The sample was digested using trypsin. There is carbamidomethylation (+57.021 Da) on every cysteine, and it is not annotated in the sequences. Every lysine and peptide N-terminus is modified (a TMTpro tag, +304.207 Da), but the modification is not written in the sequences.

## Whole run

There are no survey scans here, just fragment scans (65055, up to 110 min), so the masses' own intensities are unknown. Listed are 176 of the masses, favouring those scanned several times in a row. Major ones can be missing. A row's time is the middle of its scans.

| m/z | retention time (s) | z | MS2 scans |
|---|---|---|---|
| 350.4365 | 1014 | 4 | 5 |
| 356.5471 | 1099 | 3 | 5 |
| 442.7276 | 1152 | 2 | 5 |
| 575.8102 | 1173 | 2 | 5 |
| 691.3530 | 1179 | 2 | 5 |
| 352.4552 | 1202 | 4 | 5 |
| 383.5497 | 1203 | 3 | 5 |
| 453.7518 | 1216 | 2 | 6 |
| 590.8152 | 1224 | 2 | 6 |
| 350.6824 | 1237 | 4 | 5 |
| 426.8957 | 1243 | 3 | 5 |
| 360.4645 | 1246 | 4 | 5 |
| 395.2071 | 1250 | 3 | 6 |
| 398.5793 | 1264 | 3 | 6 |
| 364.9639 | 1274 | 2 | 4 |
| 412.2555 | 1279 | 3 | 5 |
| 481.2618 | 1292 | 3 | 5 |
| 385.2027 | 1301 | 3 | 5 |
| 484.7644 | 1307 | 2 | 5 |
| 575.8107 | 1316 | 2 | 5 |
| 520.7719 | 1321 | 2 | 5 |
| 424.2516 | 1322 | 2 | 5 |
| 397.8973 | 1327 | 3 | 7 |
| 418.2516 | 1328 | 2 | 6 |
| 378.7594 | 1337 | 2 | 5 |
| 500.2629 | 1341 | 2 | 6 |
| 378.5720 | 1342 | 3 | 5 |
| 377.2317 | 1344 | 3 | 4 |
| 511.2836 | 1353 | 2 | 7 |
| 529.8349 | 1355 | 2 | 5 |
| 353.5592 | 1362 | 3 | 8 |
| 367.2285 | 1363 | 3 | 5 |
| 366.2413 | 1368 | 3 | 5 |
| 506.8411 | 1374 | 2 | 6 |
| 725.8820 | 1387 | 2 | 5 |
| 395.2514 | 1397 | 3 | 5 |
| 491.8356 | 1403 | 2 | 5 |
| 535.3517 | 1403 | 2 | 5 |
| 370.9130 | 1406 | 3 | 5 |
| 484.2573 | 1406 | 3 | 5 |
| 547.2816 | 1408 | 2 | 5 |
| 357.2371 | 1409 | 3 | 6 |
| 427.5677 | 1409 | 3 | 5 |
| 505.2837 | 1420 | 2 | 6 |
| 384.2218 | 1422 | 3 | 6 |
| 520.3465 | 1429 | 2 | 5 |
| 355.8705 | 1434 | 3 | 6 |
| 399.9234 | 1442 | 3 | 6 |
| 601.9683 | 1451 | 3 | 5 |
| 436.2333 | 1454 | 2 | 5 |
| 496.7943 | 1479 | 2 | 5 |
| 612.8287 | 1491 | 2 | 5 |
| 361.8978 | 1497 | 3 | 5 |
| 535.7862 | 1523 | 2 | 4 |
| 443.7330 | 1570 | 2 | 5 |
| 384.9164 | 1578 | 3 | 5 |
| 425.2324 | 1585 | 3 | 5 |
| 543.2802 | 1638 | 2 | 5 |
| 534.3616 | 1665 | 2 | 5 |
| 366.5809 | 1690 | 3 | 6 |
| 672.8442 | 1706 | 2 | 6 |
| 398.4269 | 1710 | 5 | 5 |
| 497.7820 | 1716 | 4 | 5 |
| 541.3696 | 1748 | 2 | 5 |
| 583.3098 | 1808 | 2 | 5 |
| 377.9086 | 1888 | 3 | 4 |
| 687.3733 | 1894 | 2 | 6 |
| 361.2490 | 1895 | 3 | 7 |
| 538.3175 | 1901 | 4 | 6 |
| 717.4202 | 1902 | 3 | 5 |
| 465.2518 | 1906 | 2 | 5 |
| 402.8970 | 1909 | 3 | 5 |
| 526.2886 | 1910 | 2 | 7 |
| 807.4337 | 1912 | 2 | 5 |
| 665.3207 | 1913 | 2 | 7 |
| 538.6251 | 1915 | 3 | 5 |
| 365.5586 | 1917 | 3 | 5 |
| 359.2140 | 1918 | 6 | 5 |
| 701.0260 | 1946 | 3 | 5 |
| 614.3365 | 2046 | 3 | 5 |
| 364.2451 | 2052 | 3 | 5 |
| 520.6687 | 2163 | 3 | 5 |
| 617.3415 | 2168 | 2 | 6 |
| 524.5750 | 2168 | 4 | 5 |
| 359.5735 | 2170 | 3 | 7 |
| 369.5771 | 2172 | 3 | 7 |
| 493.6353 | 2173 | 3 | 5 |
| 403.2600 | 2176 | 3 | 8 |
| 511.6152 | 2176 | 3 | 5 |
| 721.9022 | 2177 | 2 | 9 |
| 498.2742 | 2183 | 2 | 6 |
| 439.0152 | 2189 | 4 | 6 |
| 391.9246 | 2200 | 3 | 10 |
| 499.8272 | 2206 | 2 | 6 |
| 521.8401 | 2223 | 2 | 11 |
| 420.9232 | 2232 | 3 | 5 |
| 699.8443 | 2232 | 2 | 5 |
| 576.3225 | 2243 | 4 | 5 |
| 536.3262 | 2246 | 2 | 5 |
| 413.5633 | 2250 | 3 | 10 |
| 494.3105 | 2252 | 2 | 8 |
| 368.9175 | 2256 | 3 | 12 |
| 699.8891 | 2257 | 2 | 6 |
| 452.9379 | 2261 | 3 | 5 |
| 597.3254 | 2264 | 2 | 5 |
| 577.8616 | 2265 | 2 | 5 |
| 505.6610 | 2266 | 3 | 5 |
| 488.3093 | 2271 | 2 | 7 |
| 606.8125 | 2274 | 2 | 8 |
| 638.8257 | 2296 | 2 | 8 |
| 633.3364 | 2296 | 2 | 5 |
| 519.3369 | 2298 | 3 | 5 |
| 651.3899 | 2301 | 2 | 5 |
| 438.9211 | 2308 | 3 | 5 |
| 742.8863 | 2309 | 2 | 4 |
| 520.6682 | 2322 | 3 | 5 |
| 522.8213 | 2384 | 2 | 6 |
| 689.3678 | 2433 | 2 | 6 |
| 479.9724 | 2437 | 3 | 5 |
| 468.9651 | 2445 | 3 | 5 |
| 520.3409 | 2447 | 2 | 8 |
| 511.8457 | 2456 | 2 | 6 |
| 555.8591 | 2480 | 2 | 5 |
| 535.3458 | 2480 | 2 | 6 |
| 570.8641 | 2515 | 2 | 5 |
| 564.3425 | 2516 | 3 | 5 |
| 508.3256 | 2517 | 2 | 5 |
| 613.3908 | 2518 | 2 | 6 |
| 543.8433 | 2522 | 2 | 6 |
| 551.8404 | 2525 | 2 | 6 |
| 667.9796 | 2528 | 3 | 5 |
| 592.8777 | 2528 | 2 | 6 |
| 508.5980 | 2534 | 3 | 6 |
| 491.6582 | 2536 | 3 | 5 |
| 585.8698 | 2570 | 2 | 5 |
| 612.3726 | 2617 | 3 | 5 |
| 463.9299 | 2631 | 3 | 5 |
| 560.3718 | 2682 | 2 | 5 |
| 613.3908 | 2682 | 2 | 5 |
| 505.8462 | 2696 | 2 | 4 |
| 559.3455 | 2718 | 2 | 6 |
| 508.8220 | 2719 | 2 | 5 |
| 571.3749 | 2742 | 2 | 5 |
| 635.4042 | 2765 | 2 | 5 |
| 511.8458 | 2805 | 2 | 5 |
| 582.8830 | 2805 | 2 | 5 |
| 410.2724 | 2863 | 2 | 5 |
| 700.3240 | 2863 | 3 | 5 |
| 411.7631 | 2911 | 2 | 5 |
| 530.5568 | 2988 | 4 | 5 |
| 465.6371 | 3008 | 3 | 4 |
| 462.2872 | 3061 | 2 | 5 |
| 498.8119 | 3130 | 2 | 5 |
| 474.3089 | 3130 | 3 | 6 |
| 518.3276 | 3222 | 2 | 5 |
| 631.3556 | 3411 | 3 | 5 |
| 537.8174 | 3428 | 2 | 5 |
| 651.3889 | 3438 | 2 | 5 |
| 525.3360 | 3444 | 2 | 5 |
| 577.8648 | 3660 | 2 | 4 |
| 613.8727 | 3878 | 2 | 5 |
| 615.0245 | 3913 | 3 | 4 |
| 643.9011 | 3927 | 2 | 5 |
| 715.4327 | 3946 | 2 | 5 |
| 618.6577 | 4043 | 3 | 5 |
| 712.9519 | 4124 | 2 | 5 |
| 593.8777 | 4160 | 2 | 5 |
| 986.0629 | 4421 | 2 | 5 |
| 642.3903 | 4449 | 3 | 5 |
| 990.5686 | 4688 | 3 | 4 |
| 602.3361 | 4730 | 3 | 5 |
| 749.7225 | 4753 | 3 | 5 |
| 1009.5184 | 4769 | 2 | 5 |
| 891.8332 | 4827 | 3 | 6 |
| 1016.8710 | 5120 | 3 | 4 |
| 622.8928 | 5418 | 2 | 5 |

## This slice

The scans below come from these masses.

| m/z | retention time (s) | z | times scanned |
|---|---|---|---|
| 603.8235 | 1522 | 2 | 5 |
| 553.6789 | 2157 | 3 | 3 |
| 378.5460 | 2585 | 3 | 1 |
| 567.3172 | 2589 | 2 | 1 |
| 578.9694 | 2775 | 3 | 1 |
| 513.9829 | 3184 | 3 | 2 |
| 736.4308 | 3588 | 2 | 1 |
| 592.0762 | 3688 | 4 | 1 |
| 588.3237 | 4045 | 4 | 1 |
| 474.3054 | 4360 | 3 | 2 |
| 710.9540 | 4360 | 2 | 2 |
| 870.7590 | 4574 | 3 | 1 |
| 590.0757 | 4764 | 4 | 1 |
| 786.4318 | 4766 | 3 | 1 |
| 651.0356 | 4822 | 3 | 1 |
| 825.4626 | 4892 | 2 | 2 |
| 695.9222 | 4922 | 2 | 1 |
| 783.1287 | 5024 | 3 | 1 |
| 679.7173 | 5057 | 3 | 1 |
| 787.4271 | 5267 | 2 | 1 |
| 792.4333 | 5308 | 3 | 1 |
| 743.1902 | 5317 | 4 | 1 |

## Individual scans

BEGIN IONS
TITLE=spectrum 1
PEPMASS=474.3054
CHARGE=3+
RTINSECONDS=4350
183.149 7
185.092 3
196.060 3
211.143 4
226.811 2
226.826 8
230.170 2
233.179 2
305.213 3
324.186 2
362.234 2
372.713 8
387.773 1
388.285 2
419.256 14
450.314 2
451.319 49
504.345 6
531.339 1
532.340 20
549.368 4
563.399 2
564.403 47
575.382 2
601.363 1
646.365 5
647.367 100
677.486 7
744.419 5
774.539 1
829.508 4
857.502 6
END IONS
Call: GGLDPLLK [confident, 99%]
Annotation: [(183.149, "internal PL-CO"), (211.143, "internal PL"), (305.213, "whole tag"), (362.234, "b1"), (387.773, "y4^2+"), (419.256, "b2"), (451.319, "y1"), (504.345, "a3"), (532.340, "b3"), (564.403, "y2"), (647.367, "b4"), (677.486, "y3"), (744.419, "b5"), (774.539, "y4"), (829.508, "a6"), (857.502, "b6")]

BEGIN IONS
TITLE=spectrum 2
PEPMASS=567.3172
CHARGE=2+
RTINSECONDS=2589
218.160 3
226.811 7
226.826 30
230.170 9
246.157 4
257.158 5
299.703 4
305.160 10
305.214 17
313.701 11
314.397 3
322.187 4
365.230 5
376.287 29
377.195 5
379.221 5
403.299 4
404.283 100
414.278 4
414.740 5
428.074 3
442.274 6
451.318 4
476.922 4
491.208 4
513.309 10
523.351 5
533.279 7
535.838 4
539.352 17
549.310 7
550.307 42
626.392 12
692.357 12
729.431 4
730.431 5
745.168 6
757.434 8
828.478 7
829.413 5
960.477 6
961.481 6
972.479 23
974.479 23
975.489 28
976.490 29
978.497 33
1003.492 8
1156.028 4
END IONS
Call: HALMAMR [fairly confident, 90%]
Annotation: [(305.214, "whole tag"), (377.195, "y3"), (379.221, "b4^2+"), (414.278, "a1"), (414.740, "b5^2+"), (442.274, "b1"), (491.208, "y4-NH3"), (513.309, "b2"), (626.392, "b3"), (692.357, "y6"), (757.434, "b4"), (828.478, "b5")]

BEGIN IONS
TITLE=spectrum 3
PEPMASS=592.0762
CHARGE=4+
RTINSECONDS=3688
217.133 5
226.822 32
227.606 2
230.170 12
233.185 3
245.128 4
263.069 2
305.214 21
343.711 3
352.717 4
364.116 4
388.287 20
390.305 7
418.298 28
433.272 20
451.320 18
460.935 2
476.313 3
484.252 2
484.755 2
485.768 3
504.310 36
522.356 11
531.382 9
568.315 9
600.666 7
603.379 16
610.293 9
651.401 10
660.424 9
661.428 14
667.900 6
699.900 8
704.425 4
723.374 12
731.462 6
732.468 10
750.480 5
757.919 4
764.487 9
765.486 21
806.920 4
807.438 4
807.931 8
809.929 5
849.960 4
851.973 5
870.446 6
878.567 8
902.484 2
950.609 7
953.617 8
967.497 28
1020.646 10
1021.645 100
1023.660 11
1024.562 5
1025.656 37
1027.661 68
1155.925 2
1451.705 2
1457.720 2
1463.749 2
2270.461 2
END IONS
Call: QAVTM[Oxidation]DKPFLNAYSR [confident, 99%]
Annotation: [(305.214, "whole tag"), (364.116, "internal TM[Oxidation]D"), (433.272, "b1"), (476.313, "a2"), (484.252, "y8^2+"), (484.755, "y8^2+ iso1"), (504.310, "b2"), (603.379, "b3"), (610.293, "y5"), (699.900, "b7^2+"), (704.425, "b4"), (723.374, "y6"), (757.919, "y10^2+"), (870.446, "y7"), (902.484, "b6-CH4SO"), (967.497, "y8")]

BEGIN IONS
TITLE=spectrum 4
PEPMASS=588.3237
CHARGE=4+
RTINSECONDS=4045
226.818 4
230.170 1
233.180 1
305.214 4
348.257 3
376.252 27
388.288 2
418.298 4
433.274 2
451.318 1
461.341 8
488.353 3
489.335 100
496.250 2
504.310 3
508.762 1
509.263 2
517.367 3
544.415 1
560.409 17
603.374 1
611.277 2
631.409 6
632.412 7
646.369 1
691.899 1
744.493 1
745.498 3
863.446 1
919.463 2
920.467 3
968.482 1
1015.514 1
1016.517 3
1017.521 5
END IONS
Relative to scan 3, the neutral mass is about 15.01 Da lighter. Shared peaks include that scan's b1, b2 and b3.
Call: QAVTMDKPFLN[Deamidated]AYSR [fairly confident, 85%]
Annotation: [(305.214, "whole tag"), (433.274, "b1"), (496.250, "y4"), (504.310, "b2"), (603.374, "b3"), (611.277, "y5"), (691.899, "b7^2+"), (968.482, "y8")]

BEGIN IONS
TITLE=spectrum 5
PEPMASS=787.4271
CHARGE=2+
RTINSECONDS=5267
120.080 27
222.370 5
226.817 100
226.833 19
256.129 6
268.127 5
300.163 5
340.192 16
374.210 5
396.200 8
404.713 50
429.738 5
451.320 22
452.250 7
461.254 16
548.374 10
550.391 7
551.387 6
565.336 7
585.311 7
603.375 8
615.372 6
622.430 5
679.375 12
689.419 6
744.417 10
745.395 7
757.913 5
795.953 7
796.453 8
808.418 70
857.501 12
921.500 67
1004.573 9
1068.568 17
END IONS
Call: M[Oxidation]LNELFTTTAI [confident, 99%]
Annotation: [(120.080, "imm(F)"), (452.250, "b1"), (565.336, "b2"), (679.375, "b3"), (744.417, "b4-CH4SO"), (808.418, "b4"), (857.501, "b5-CH4SO"), (921.500, "b5"), (1004.573, "b6-CH4SO"), (1068.568, "b6")]

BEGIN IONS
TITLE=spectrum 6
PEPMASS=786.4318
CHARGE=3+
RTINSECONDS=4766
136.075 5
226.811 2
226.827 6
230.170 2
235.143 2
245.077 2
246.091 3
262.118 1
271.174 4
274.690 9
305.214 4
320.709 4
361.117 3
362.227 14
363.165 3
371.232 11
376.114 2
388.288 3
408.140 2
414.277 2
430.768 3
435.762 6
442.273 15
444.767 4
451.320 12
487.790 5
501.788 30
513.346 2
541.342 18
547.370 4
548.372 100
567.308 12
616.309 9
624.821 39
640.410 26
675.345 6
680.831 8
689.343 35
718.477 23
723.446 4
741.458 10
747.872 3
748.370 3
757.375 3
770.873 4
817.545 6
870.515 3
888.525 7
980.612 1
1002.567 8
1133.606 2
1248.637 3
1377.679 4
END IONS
Call: HVVTFNMDEYVGLPK [confident, 99%]
Annotation: [(136.075, "imm(Y)"), (245.077, "internal DE"), (246.091, "internal NM"), (262.118, "internal FN"), (271.174, "b2^2+"), (274.690, "y2^2+"), (305.214, "whole tag"), (320.709, "b3^2+"), (361.117, "internal NMD"), (362.227, "b4-H2O^2+"), (363.165, "internal TFN"), (371.232, "b4^2+"), (376.114, "internal MDE"), (408.140, "internal DEY"), (414.277, "a1"), (435.762, "b5-H2O^2+"), (442.273, "b1"), (444.767, "b5^2+"), (451.320, "y1"), (501.788, "b6^2+"), (513.346, "a2"), (541.342, "b2"), (548.372, "y2"), (567.308, "b7^2+"), (616.309, "b8-NH3^2+"), (624.821, "b8^2+"), (640.410, "b3"), (680.831, "b9-NH3^2+"), (689.343, "b9^2+"), (718.477, "y4"), (723.446, "b4-H2O"), (741.458, "b4"), (770.873, "b10^2+"), (817.545, "y5"), (870.515, "b5-H2O"), (888.525, "b5"), (980.612, "y6"), (1002.567, "b6"), (1133.606, "b7"), (1248.637, "b8"), (1377.679, "b9")]

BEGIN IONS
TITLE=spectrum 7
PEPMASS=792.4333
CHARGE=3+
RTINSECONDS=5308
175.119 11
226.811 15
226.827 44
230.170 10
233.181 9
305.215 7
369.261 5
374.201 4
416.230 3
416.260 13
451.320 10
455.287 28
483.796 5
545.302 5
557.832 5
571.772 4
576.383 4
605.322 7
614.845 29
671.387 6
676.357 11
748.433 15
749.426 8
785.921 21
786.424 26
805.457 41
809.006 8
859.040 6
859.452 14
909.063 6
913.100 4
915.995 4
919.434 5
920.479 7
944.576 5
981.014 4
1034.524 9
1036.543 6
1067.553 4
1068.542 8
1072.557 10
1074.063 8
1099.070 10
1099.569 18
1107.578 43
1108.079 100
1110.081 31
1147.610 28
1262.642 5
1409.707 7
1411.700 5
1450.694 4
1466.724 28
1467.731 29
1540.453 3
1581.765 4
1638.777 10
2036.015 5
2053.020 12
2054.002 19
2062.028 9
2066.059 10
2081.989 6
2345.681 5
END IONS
Call: KGDGFDLNDFLEQLR [confident, 99%]
Annotation: [(175.119, "y1"), (305.215, "whole tag"), (369.261, "b1^2+"), (416.260, "y3"), (455.287, "b3^2+"), (483.796, "b4^2+"), (545.302, "y4"), (614.845, "b6^2+"), (671.387, "b7^2+"), (785.921, "b9^2+"), (786.424, "prec-H2O^3+"), (805.457, "y6"), (859.452, "b10^2+"), (915.995, "b11^2+"), (920.479, "y7"), (1034.524, "y8"), (1147.610, "y9"), (1262.642, "y10"), (1409.707, "y11"), (1466.724, "y12"), (1467.731, "y12 iso1"), (1581.765, "y13"), (1638.777, "y14")]

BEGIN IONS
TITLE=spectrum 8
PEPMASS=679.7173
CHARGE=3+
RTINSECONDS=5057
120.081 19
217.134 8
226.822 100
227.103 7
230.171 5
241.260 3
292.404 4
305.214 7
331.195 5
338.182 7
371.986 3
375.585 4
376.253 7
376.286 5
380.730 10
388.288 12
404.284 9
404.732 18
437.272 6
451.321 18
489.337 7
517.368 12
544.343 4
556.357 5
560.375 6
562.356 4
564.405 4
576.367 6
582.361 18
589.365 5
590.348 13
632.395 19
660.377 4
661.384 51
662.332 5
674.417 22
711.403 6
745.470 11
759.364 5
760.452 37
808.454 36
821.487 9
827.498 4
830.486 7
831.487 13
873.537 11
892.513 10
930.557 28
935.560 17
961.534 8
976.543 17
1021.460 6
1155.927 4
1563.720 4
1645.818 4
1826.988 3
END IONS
Call: N[Deamidated]GLAVLGMPAPEKM [fairly confident, 95%]
Annotation: [(305.214, "whole tag"), (404.732, "y4^2+"), (562.356, "a3"), (582.361, "y2"), (590.348, "b3"), (661.384, "b4"), (711.403, "y3"), (760.452, "b5"), (808.454, "y4"), (827.498, "internal PAPEK"), (873.537, "b6"), (930.557, "b7"), (976.543, "y6")]

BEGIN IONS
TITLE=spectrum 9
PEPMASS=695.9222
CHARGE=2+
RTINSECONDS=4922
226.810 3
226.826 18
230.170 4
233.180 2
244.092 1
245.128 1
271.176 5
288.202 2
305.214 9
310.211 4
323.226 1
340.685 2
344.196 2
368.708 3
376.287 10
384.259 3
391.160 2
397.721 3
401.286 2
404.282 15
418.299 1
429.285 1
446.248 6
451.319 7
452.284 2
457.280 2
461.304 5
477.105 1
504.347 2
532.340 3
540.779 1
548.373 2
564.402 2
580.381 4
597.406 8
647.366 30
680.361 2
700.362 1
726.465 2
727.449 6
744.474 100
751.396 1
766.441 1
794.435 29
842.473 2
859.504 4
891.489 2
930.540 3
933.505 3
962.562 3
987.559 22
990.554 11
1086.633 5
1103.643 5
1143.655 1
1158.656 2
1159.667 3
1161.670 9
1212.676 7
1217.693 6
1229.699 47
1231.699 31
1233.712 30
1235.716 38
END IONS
Call: VGADFPVILR [confident, 99%]
Annotation: [(244.092, "internal GAD"), (245.128, "internal FP"), (271.176, "y2-NH3"), (288.202, "y2"), (305.214, "whole tag"), (310.211, "internal PVI"), (344.196, "internal FPV"), (376.287, "a1"), (384.259, "y3-NH3"), (391.160, "internal GADF"), (401.286, "y3"), (404.282, "b1"), (457.280, "internal FPVI"), (461.304, "b2"), (504.347, "a3"), (532.340, "b3"), (580.381, "y5-NH3"), (597.406, "y5"), (647.366, "b4"), (727.449, "y6-NH3"), (744.474, "y6"), (766.441, "a5"), (794.435, "b5"), (842.473, "y7-NH3"), (859.504, "y7"), (891.489, "b6"), (930.540, "y8"), (962.562, "a7"), (987.559, "y9"), (990.554, "b7"), (1103.643, "b8")]

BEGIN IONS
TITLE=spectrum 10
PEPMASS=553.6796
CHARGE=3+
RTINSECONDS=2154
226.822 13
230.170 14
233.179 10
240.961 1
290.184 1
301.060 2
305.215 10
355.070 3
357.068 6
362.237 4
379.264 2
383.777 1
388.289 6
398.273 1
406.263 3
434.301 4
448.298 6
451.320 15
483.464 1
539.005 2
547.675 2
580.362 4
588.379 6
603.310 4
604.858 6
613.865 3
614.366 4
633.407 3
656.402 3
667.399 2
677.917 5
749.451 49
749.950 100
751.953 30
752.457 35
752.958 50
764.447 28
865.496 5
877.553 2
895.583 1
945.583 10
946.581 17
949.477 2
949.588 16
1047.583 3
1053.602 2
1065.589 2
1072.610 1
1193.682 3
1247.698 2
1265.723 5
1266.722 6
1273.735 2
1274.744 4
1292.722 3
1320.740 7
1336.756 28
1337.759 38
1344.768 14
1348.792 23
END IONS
Call: GKTPSEK [fairly confident, 90%]
Annotation: [(305.215, "whole tag"), (362.237, "b1"), (448.298, "b3^2+"), (451.320, "y1"), (547.675, "prec-H2O^3+"), (580.362, "y2"), (604.858, "b6^2+"), (667.399, "y3"), (764.447, "y4"), (865.496, "y5"), (895.583, "b3")]

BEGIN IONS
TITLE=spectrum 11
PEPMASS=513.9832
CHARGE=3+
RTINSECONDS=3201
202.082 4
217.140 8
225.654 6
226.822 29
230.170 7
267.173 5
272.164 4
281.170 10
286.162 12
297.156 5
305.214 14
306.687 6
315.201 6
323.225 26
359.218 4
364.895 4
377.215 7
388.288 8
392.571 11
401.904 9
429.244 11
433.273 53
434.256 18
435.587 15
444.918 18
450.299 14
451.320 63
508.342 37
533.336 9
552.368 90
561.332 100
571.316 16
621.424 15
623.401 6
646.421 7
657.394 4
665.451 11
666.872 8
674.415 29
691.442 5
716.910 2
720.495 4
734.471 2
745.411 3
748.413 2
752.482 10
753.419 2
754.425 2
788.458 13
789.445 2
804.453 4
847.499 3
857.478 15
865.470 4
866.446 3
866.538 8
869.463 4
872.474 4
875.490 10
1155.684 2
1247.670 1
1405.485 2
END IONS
Call: QQLNSLTK [confident, 99%]
Annotation: [(202.082, "internal NS"), (305.214, "whole tag"), (433.273, "b1"), (451.320, "y1"), (533.336, "a2"), (552.368, "y2"), (561.332, "b2"), (646.421, "a3"), (657.394, "b3-NH3"), (665.451, "y3"), (674.415, "b3"), (734.471, "y4-H2O"), (752.482, "y4"), (788.458, "b4"), (847.499, "a5"), (857.478, "b5-H2O"), (875.490, "b5")]

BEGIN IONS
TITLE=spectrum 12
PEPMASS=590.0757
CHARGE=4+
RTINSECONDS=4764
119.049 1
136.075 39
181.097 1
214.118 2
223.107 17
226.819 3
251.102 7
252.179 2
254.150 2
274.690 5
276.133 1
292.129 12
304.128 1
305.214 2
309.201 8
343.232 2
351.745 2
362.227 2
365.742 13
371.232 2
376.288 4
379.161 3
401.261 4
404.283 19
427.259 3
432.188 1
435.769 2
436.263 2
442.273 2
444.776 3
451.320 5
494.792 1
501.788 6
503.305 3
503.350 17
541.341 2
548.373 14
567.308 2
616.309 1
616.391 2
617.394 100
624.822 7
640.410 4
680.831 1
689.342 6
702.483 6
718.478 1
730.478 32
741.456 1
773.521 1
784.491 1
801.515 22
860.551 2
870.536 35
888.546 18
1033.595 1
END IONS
The same neutral mass as scan 6, in a different charge state and at about the same time. Shared peaks include scan 6's b6^2+, b7^2+, b8^2+, b9^2+, y1, y2, y2^2+ and y4.
Call: HVVTFNMDEYVGLPK [confident, 99%]
Annotation: [(136.075, "imm(Y)"), (274.690, "y2^2+"), (305.214, "whole tag"), (362.227, "b4-H2O^2+"), (371.232, "b4^2+"), (442.273, "b1"), (451.320, "y1"), (501.788, "b6^2+"), (541.341, "b2"), (548.373, "y2"), (567.308, "b7^2+"), (616.309, "b8-NH3^2+"), (624.822, "b8^2+"), (640.410, "b3"), (680.831, "b9-NH3^2+"), (689.342, "b9^2+"), (718.478, "y4"), (741.456, "b4")]

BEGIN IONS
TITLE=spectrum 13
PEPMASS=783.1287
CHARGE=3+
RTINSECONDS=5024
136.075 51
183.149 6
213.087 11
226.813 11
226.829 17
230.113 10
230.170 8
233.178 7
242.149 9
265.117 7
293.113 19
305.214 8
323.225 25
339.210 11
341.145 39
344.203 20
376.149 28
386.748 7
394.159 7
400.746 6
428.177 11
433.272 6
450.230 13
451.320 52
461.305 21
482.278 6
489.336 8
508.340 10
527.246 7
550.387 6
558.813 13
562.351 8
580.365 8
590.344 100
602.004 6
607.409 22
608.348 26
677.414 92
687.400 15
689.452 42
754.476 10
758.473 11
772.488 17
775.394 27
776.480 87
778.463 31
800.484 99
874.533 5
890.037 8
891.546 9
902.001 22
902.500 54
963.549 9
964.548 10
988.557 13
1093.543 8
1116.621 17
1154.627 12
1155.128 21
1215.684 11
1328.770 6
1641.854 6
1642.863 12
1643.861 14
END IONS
Call: ALTVSPDQVLQLTPEK [confident, 99%]
Annotation: [(305.214, "whole tag"), (339.210, "y3^2+"), (341.145, "internal PDQ"), (428.177, "internal SPDQ"), (451.320, "y1"), (489.336, "b2"), (562.351, "y2-H2O"), (580.365, "y2"), (677.414, "y3"), (689.452, "b4"), (758.473, "b5-H2O"), (776.480, "b5"), (778.463, "y4"), (891.546, "y5"), (988.557, "b7"), (1116.621, "b8"), (1215.684, "b9"), (1328.770, "b10")]

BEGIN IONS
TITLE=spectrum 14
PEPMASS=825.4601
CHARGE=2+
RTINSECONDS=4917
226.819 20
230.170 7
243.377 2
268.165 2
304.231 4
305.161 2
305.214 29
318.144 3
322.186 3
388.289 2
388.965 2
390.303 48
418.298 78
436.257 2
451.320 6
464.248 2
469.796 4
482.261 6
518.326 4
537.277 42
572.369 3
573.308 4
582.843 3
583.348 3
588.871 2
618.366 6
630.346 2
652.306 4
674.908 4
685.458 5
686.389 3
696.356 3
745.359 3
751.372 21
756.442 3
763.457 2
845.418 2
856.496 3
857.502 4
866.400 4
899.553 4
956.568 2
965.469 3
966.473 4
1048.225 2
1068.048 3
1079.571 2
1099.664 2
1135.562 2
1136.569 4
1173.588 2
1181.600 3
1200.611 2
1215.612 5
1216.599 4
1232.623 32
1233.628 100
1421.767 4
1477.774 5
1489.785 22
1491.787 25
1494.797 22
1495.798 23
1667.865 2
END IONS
Call: IPGLVDVDTNFR [confident, 99%]
Annotation: [(268.165, "internal PGL"), (305.161, "y2-NH3"), (305.214, "whole tag"), (322.186, "y2"), (390.303, "a1"), (418.298, "b1"), (482.261, "internal PGLVD"), (537.277, "y4"), (572.369, "b3"), (652.306, "y5"), (685.458, "b4"), (751.372, "y6"), (866.400, "y7"), (899.553, "b6"), (965.469, "y8"), (966.473, "y8 iso1"), (1135.562, "y10"), (1215.612, "y11-NH3"), (1232.623, "y11")]

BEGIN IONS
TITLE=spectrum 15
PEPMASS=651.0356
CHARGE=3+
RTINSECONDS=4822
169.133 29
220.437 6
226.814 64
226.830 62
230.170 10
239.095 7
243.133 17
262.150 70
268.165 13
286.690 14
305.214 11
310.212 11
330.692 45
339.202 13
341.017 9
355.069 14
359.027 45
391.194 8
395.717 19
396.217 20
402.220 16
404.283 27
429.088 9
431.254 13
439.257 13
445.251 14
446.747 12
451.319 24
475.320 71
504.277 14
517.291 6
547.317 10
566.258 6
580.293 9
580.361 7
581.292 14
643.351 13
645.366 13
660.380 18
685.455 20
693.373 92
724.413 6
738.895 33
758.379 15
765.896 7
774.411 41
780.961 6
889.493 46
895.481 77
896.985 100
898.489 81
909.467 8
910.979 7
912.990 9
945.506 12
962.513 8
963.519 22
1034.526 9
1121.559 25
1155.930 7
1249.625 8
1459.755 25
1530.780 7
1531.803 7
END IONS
Call: VAPLQSYLDRIESR [confident, 99%]
Annotation: [(262.150, "y2"), (305.214, "whole tag"), (330.692, "y5^2+"), (339.202, "internal PLQ"), (391.194, "y3"), (404.283, "b1"), (475.320, "b2"), (504.277, "y4"), (643.351, "y5-NH3"), (645.366, "prec-NH3^3+"), (660.380, "y5"), (685.455, "b4"), (724.413, "b10^2+"), (738.895, "y12^2+"), (758.379, "y6-NH3"), (765.896, "y13-NH3^2+"), (774.411, "y13^2+"), (780.961, "b11^2+"), (1034.526, "y8-NH3"), (1121.559, "y9-NH3"), (1249.625, "y10-NH3"), (1459.755, "y12-NH3"), (1530.780, "y13-NH3")]

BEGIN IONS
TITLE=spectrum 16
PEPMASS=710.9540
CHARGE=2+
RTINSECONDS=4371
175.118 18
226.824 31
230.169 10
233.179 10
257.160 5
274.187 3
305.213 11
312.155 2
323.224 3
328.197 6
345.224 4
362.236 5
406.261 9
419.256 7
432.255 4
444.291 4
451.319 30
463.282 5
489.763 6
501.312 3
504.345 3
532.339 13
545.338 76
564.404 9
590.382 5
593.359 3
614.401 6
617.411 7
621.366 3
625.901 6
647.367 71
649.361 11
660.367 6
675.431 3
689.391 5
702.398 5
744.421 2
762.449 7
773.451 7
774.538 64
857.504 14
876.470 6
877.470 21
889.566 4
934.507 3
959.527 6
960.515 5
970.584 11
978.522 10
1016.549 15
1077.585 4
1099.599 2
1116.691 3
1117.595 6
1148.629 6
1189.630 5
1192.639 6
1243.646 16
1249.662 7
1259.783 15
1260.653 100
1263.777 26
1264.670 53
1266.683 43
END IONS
Same neutral mass as scan 1, at another charge and at about the same time. The peaks in common include scan 1's b2, b3, b4, b5, b6, y1, y2 and y4.
Call: GGLDPLLK [confident, 99%]
Annotation: [(305.213, "whole tag"), (362.236, "b1"), (419.256, "b2"), (451.319, "y1"), (504.345, "a3"), (532.339, "b3"), (564.404, "y2"), (647.367, "b4"), (744.421, "b5"), (774.538, "y4"), (857.504, "b6"), (889.566, "y5"), (970.584, "b7")]
Further peaks fit a co-eluting peptide: TGWLDTVAVR [z=2] - y1 175.118, y2 274.187, y3 345.224, y4 444.291, b2 463.282, y5 545.338, b3 649.361, y6 660.367, b4 762.449, y7 773.451, b5 877.470, y8 959.527, b6 978.522, y9 1016.549, b7 1077.585, b8 1148.629

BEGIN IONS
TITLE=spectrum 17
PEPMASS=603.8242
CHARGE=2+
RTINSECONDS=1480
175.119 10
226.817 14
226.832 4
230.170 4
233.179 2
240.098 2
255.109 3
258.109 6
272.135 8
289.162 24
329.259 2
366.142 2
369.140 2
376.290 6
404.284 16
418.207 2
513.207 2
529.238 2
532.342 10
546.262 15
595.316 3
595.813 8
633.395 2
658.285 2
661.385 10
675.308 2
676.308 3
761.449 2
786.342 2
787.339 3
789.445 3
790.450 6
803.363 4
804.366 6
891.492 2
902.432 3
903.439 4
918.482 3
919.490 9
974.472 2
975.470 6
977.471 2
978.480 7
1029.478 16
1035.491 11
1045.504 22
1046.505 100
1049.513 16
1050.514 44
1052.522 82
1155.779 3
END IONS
Call: VQEQENR [confident, 99%]
Annotation: [(175.119, "y1"), (272.135, "y2-NH3"), (289.162, "y2"), (376.290, "a1"), (404.284, "b1"), (418.207, "y3"), (529.238, "y4-NH3"), (532.342, "b2"), (546.262, "y4"), (595.316, "prec-NH3^2+"), (633.395, "a3"), (658.285, "y5-NH3"), (661.385, "b3"), (675.308, "y5"), (761.449, "a4"), (786.342, "y6-NH3"), (789.445, "b4"), (803.363, "y6"), (918.482, "b5")]

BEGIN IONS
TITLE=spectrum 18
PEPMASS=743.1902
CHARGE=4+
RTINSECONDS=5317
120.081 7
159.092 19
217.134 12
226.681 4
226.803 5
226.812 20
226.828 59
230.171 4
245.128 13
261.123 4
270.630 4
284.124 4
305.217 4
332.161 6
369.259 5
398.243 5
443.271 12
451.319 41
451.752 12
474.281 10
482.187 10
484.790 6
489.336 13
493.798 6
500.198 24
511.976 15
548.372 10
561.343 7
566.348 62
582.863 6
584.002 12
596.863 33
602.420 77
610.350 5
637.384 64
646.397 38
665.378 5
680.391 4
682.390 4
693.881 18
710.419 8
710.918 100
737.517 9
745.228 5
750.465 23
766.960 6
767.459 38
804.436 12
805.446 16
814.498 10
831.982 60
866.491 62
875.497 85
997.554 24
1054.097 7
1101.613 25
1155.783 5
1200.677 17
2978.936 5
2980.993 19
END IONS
Call: KPETGAVELESPFILLADK [confident, 99%]
Annotation: [(120.081, "imm(F)"), (217.134, "internal PF-CO"), (245.128, "internal PF"), (305.217, "whole tag"), (332.161, "internal SPF"), (369.259, "b1^2+"), (451.319, "y1"), (561.343, "b5^2+"), (566.348, "y2"), (596.863, "b6^2+"), (637.384, "y3"), (646.397, "b7^2+"), (710.918, "b8^2+"), (737.517, "b1"), (750.465, "y4"), (767.459, "b9^2+"), (831.982, "b10^2+"), (866.491, "b11-H2O^2+"), (875.497, "b11^2+"), (997.554, "b13^2+"), (1054.097, "b14^2+")]

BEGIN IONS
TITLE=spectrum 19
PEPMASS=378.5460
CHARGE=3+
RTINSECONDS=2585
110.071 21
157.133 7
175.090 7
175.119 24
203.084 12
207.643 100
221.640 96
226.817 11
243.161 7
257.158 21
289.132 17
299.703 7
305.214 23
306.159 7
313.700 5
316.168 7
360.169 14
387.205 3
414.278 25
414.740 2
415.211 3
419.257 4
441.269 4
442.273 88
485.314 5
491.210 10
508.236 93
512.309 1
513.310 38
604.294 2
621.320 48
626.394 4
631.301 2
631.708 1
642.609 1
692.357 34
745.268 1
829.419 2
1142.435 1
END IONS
Same neutral mass as scan 2, at another charge and at about the same time. Shared peaks include that scan's b1, b2, b3, b5^2+ and y6.
Call: HALMAMR [confident, 98%]
Annotation: [(110.071, "imm(H)"), (175.090, "internal MA-CO"), (175.119, "y1"), (203.084, "internal MA"), (221.640, "b1^2+"), (257.158, "b2^2+"), (289.132, "y2-NH3"), (305.214, "whole tag"), (306.159, "y2"), (313.700, "b3^2+"), (316.168, "internal ALM"), (360.169, "y3-NH3"), (387.205, "internal ALMA"), (414.278, "a1"), (414.740, "b5^2+"), (442.273, "b1"), (485.314, "a2"), (491.210, "y4-NH3"), (508.236, "y4"), (513.310, "b2"), (604.294, "y5-NH3"), (621.320, "y5"), (626.394, "b3"), (692.357, "y6")]

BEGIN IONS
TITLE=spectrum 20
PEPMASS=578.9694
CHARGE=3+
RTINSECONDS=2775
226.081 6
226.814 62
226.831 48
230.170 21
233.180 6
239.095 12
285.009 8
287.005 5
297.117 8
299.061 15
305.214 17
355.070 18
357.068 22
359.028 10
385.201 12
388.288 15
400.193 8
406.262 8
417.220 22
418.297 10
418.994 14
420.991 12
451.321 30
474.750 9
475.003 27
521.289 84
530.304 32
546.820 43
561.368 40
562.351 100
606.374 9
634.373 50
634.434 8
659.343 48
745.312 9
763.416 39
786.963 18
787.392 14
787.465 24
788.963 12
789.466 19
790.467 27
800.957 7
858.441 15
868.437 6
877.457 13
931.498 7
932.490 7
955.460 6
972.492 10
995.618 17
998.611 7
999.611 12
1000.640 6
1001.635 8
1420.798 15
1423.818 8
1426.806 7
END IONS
Call: TDLENAQELNQR [confident, 99%]
Annotation: [(305.214, "whole tag"), (385.201, "y6-H2O^2+"), (400.193, "y3-NH3"), (406.262, "b1"), (417.220, "y3"), (521.289, "b2"), (530.304, "y4"), (606.374, "a3"), (634.373, "b3"), (659.343, "y5"), (763.416, "b4"), (858.441, "y7"), (877.457, "b5"), (955.460, "y8-NH3"), (972.492, "y8")]

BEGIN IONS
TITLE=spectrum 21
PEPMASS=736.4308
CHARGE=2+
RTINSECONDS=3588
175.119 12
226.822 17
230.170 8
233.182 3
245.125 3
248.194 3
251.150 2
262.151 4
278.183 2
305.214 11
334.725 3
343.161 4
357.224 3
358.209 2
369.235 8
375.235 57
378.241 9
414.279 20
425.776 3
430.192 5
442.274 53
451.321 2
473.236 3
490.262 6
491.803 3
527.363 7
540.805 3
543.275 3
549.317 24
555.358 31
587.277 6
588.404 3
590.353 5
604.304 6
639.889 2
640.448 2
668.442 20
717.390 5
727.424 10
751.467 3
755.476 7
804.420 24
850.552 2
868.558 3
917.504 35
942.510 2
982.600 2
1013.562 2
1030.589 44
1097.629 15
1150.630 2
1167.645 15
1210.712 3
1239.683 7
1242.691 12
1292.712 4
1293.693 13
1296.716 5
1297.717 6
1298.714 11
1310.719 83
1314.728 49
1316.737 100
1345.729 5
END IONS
Call: HIISINDLSR [confident, 99%]
Annotation: [(175.119, "y1"), (245.125, "y2-NH3"), (262.151, "y2"), (305.214, "whole tag"), (343.161, "internal IND"), (357.224, "y3-H2O"), (358.209, "y3-NH3"), (375.235, "y3"), (414.279, "a1"), (425.776, "b5-H2O^2+"), (430.192, "internal SIND"), (442.274, "b1"), (473.236, "y4-NH3"), (490.262, "y4"), (491.803, "b6^2+"), (527.363, "a2"), (540.805, "b7-NH3^2+"), (549.317, "b7^2+"), (555.358, "b2"), (587.277, "y5-NH3"), (604.304, "y5"), (640.448, "a3"), (668.442, "b3"), (717.390, "y6"), (727.424, "prec-H2O^2+"), (755.476, "b4"), (804.420, "y7"), (850.552, "b5-H2O"), (868.558, "b5"), (917.504, "y8"), (982.600, "b6"), (1013.562, "y9-NH3"), (1030.589, "y9"), (1097.629, "b7"), (1210.712, "b8")]

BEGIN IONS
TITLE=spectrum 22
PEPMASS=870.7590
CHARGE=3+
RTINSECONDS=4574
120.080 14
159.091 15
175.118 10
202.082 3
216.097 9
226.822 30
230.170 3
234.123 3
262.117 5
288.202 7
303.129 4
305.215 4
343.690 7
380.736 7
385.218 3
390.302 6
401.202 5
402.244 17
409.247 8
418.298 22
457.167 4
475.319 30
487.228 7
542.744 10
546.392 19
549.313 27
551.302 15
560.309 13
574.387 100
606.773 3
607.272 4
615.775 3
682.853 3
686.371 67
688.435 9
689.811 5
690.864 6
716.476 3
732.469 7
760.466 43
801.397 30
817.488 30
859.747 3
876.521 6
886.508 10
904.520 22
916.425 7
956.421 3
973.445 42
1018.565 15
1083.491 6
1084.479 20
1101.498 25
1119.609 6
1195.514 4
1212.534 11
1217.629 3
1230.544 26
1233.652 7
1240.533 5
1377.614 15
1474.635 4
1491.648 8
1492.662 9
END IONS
Call: LGVWGSNTNFEQGDDHFNLR [confident, 99%]
Annotation: [(120.080, "imm(F)"), (159.091, "imm(W)"), (175.118, "y1"), (202.082, "internal SN"), (216.097, "internal NT"), (234.123, "internal NF-CO"), (262.117, "internal NF"), (288.202, "y2"), (303.129, "internal SNT"), (305.215, "whole tag"), (343.690, "y5^2+"), (385.218, "y3-NH3"), (390.302, "a1"), (401.202, "y6^2+"), (402.244, "y3"), (418.298, "b1"), (475.319, "b2"), (487.228, "y8^2+"), (542.744, "y9-NH3^2+"), (546.392, "a3"), (549.313, "y4"), (574.387, "b3"), (606.773, "y10-H2O^2+"), (607.272, "y10-H2O^2+ iso1"), (615.775, "y10^2+"), (686.371, "y5"), (732.469, "a4"), (760.466, "b4"), (801.397, "y6"), (817.488, "b5"), (876.521, "a6"), (886.508, "b6-H2O"), (904.520, "b6"), (916.425, "y7"), (956.421, "y8-NH3"), (973.445, "y8"), (1018.565, "b7"), (1083.491, "y9-H2O"), (1084.479, "y9-NH3"), (1101.498, "y9"), (1119.609, "b8"), (1212.534, "y10-H2O"), (1230.544, "y10"), (1233.652, "b9"), (1377.614, "y11"), (1474.635, "y12-NH3"), (1491.648, "y12"), (1492.662, "y12 iso1")]

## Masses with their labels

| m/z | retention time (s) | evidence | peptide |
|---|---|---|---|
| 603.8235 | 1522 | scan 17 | VQEQENR |
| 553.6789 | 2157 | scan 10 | GKTPSEK |
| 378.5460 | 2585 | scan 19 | HALMAMR |
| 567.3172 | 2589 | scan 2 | HALMAMR |
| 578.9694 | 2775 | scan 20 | TDLENAQELNQR |
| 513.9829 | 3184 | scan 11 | QQLNSLTK |
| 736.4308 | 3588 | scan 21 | HIISINDLSR |
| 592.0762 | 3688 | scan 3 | QAVTM[Oxidation]DKPFLNAYSR |
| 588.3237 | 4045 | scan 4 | QAVTMDKPFLN[Deamidated]AYSR |
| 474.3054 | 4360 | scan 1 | GGLDPLLK |
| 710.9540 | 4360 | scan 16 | GGLDPLLK |
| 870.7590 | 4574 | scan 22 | LGVWGSNTNFEQGDDHFNLR |
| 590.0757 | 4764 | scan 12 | HVVTFNMDEYVGLPK |
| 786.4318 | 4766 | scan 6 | HVVTFNMDEYVGLPK |
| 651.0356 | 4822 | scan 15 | VAPLQSYLDRIESR |
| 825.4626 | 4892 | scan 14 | IPGLVDVDTNFR |
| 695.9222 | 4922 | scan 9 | VGADFPVILR |
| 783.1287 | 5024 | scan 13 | ALTVSPDQVLQLTPEK |
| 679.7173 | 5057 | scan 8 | N[Deamidated]GLAVLGMPAPEKM |
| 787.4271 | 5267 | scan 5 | M[Oxidation]LNELFTTTAI |
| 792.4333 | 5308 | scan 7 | KGDGFDLNDFLEQLR |
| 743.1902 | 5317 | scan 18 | KPETGAVELESPFILLADK |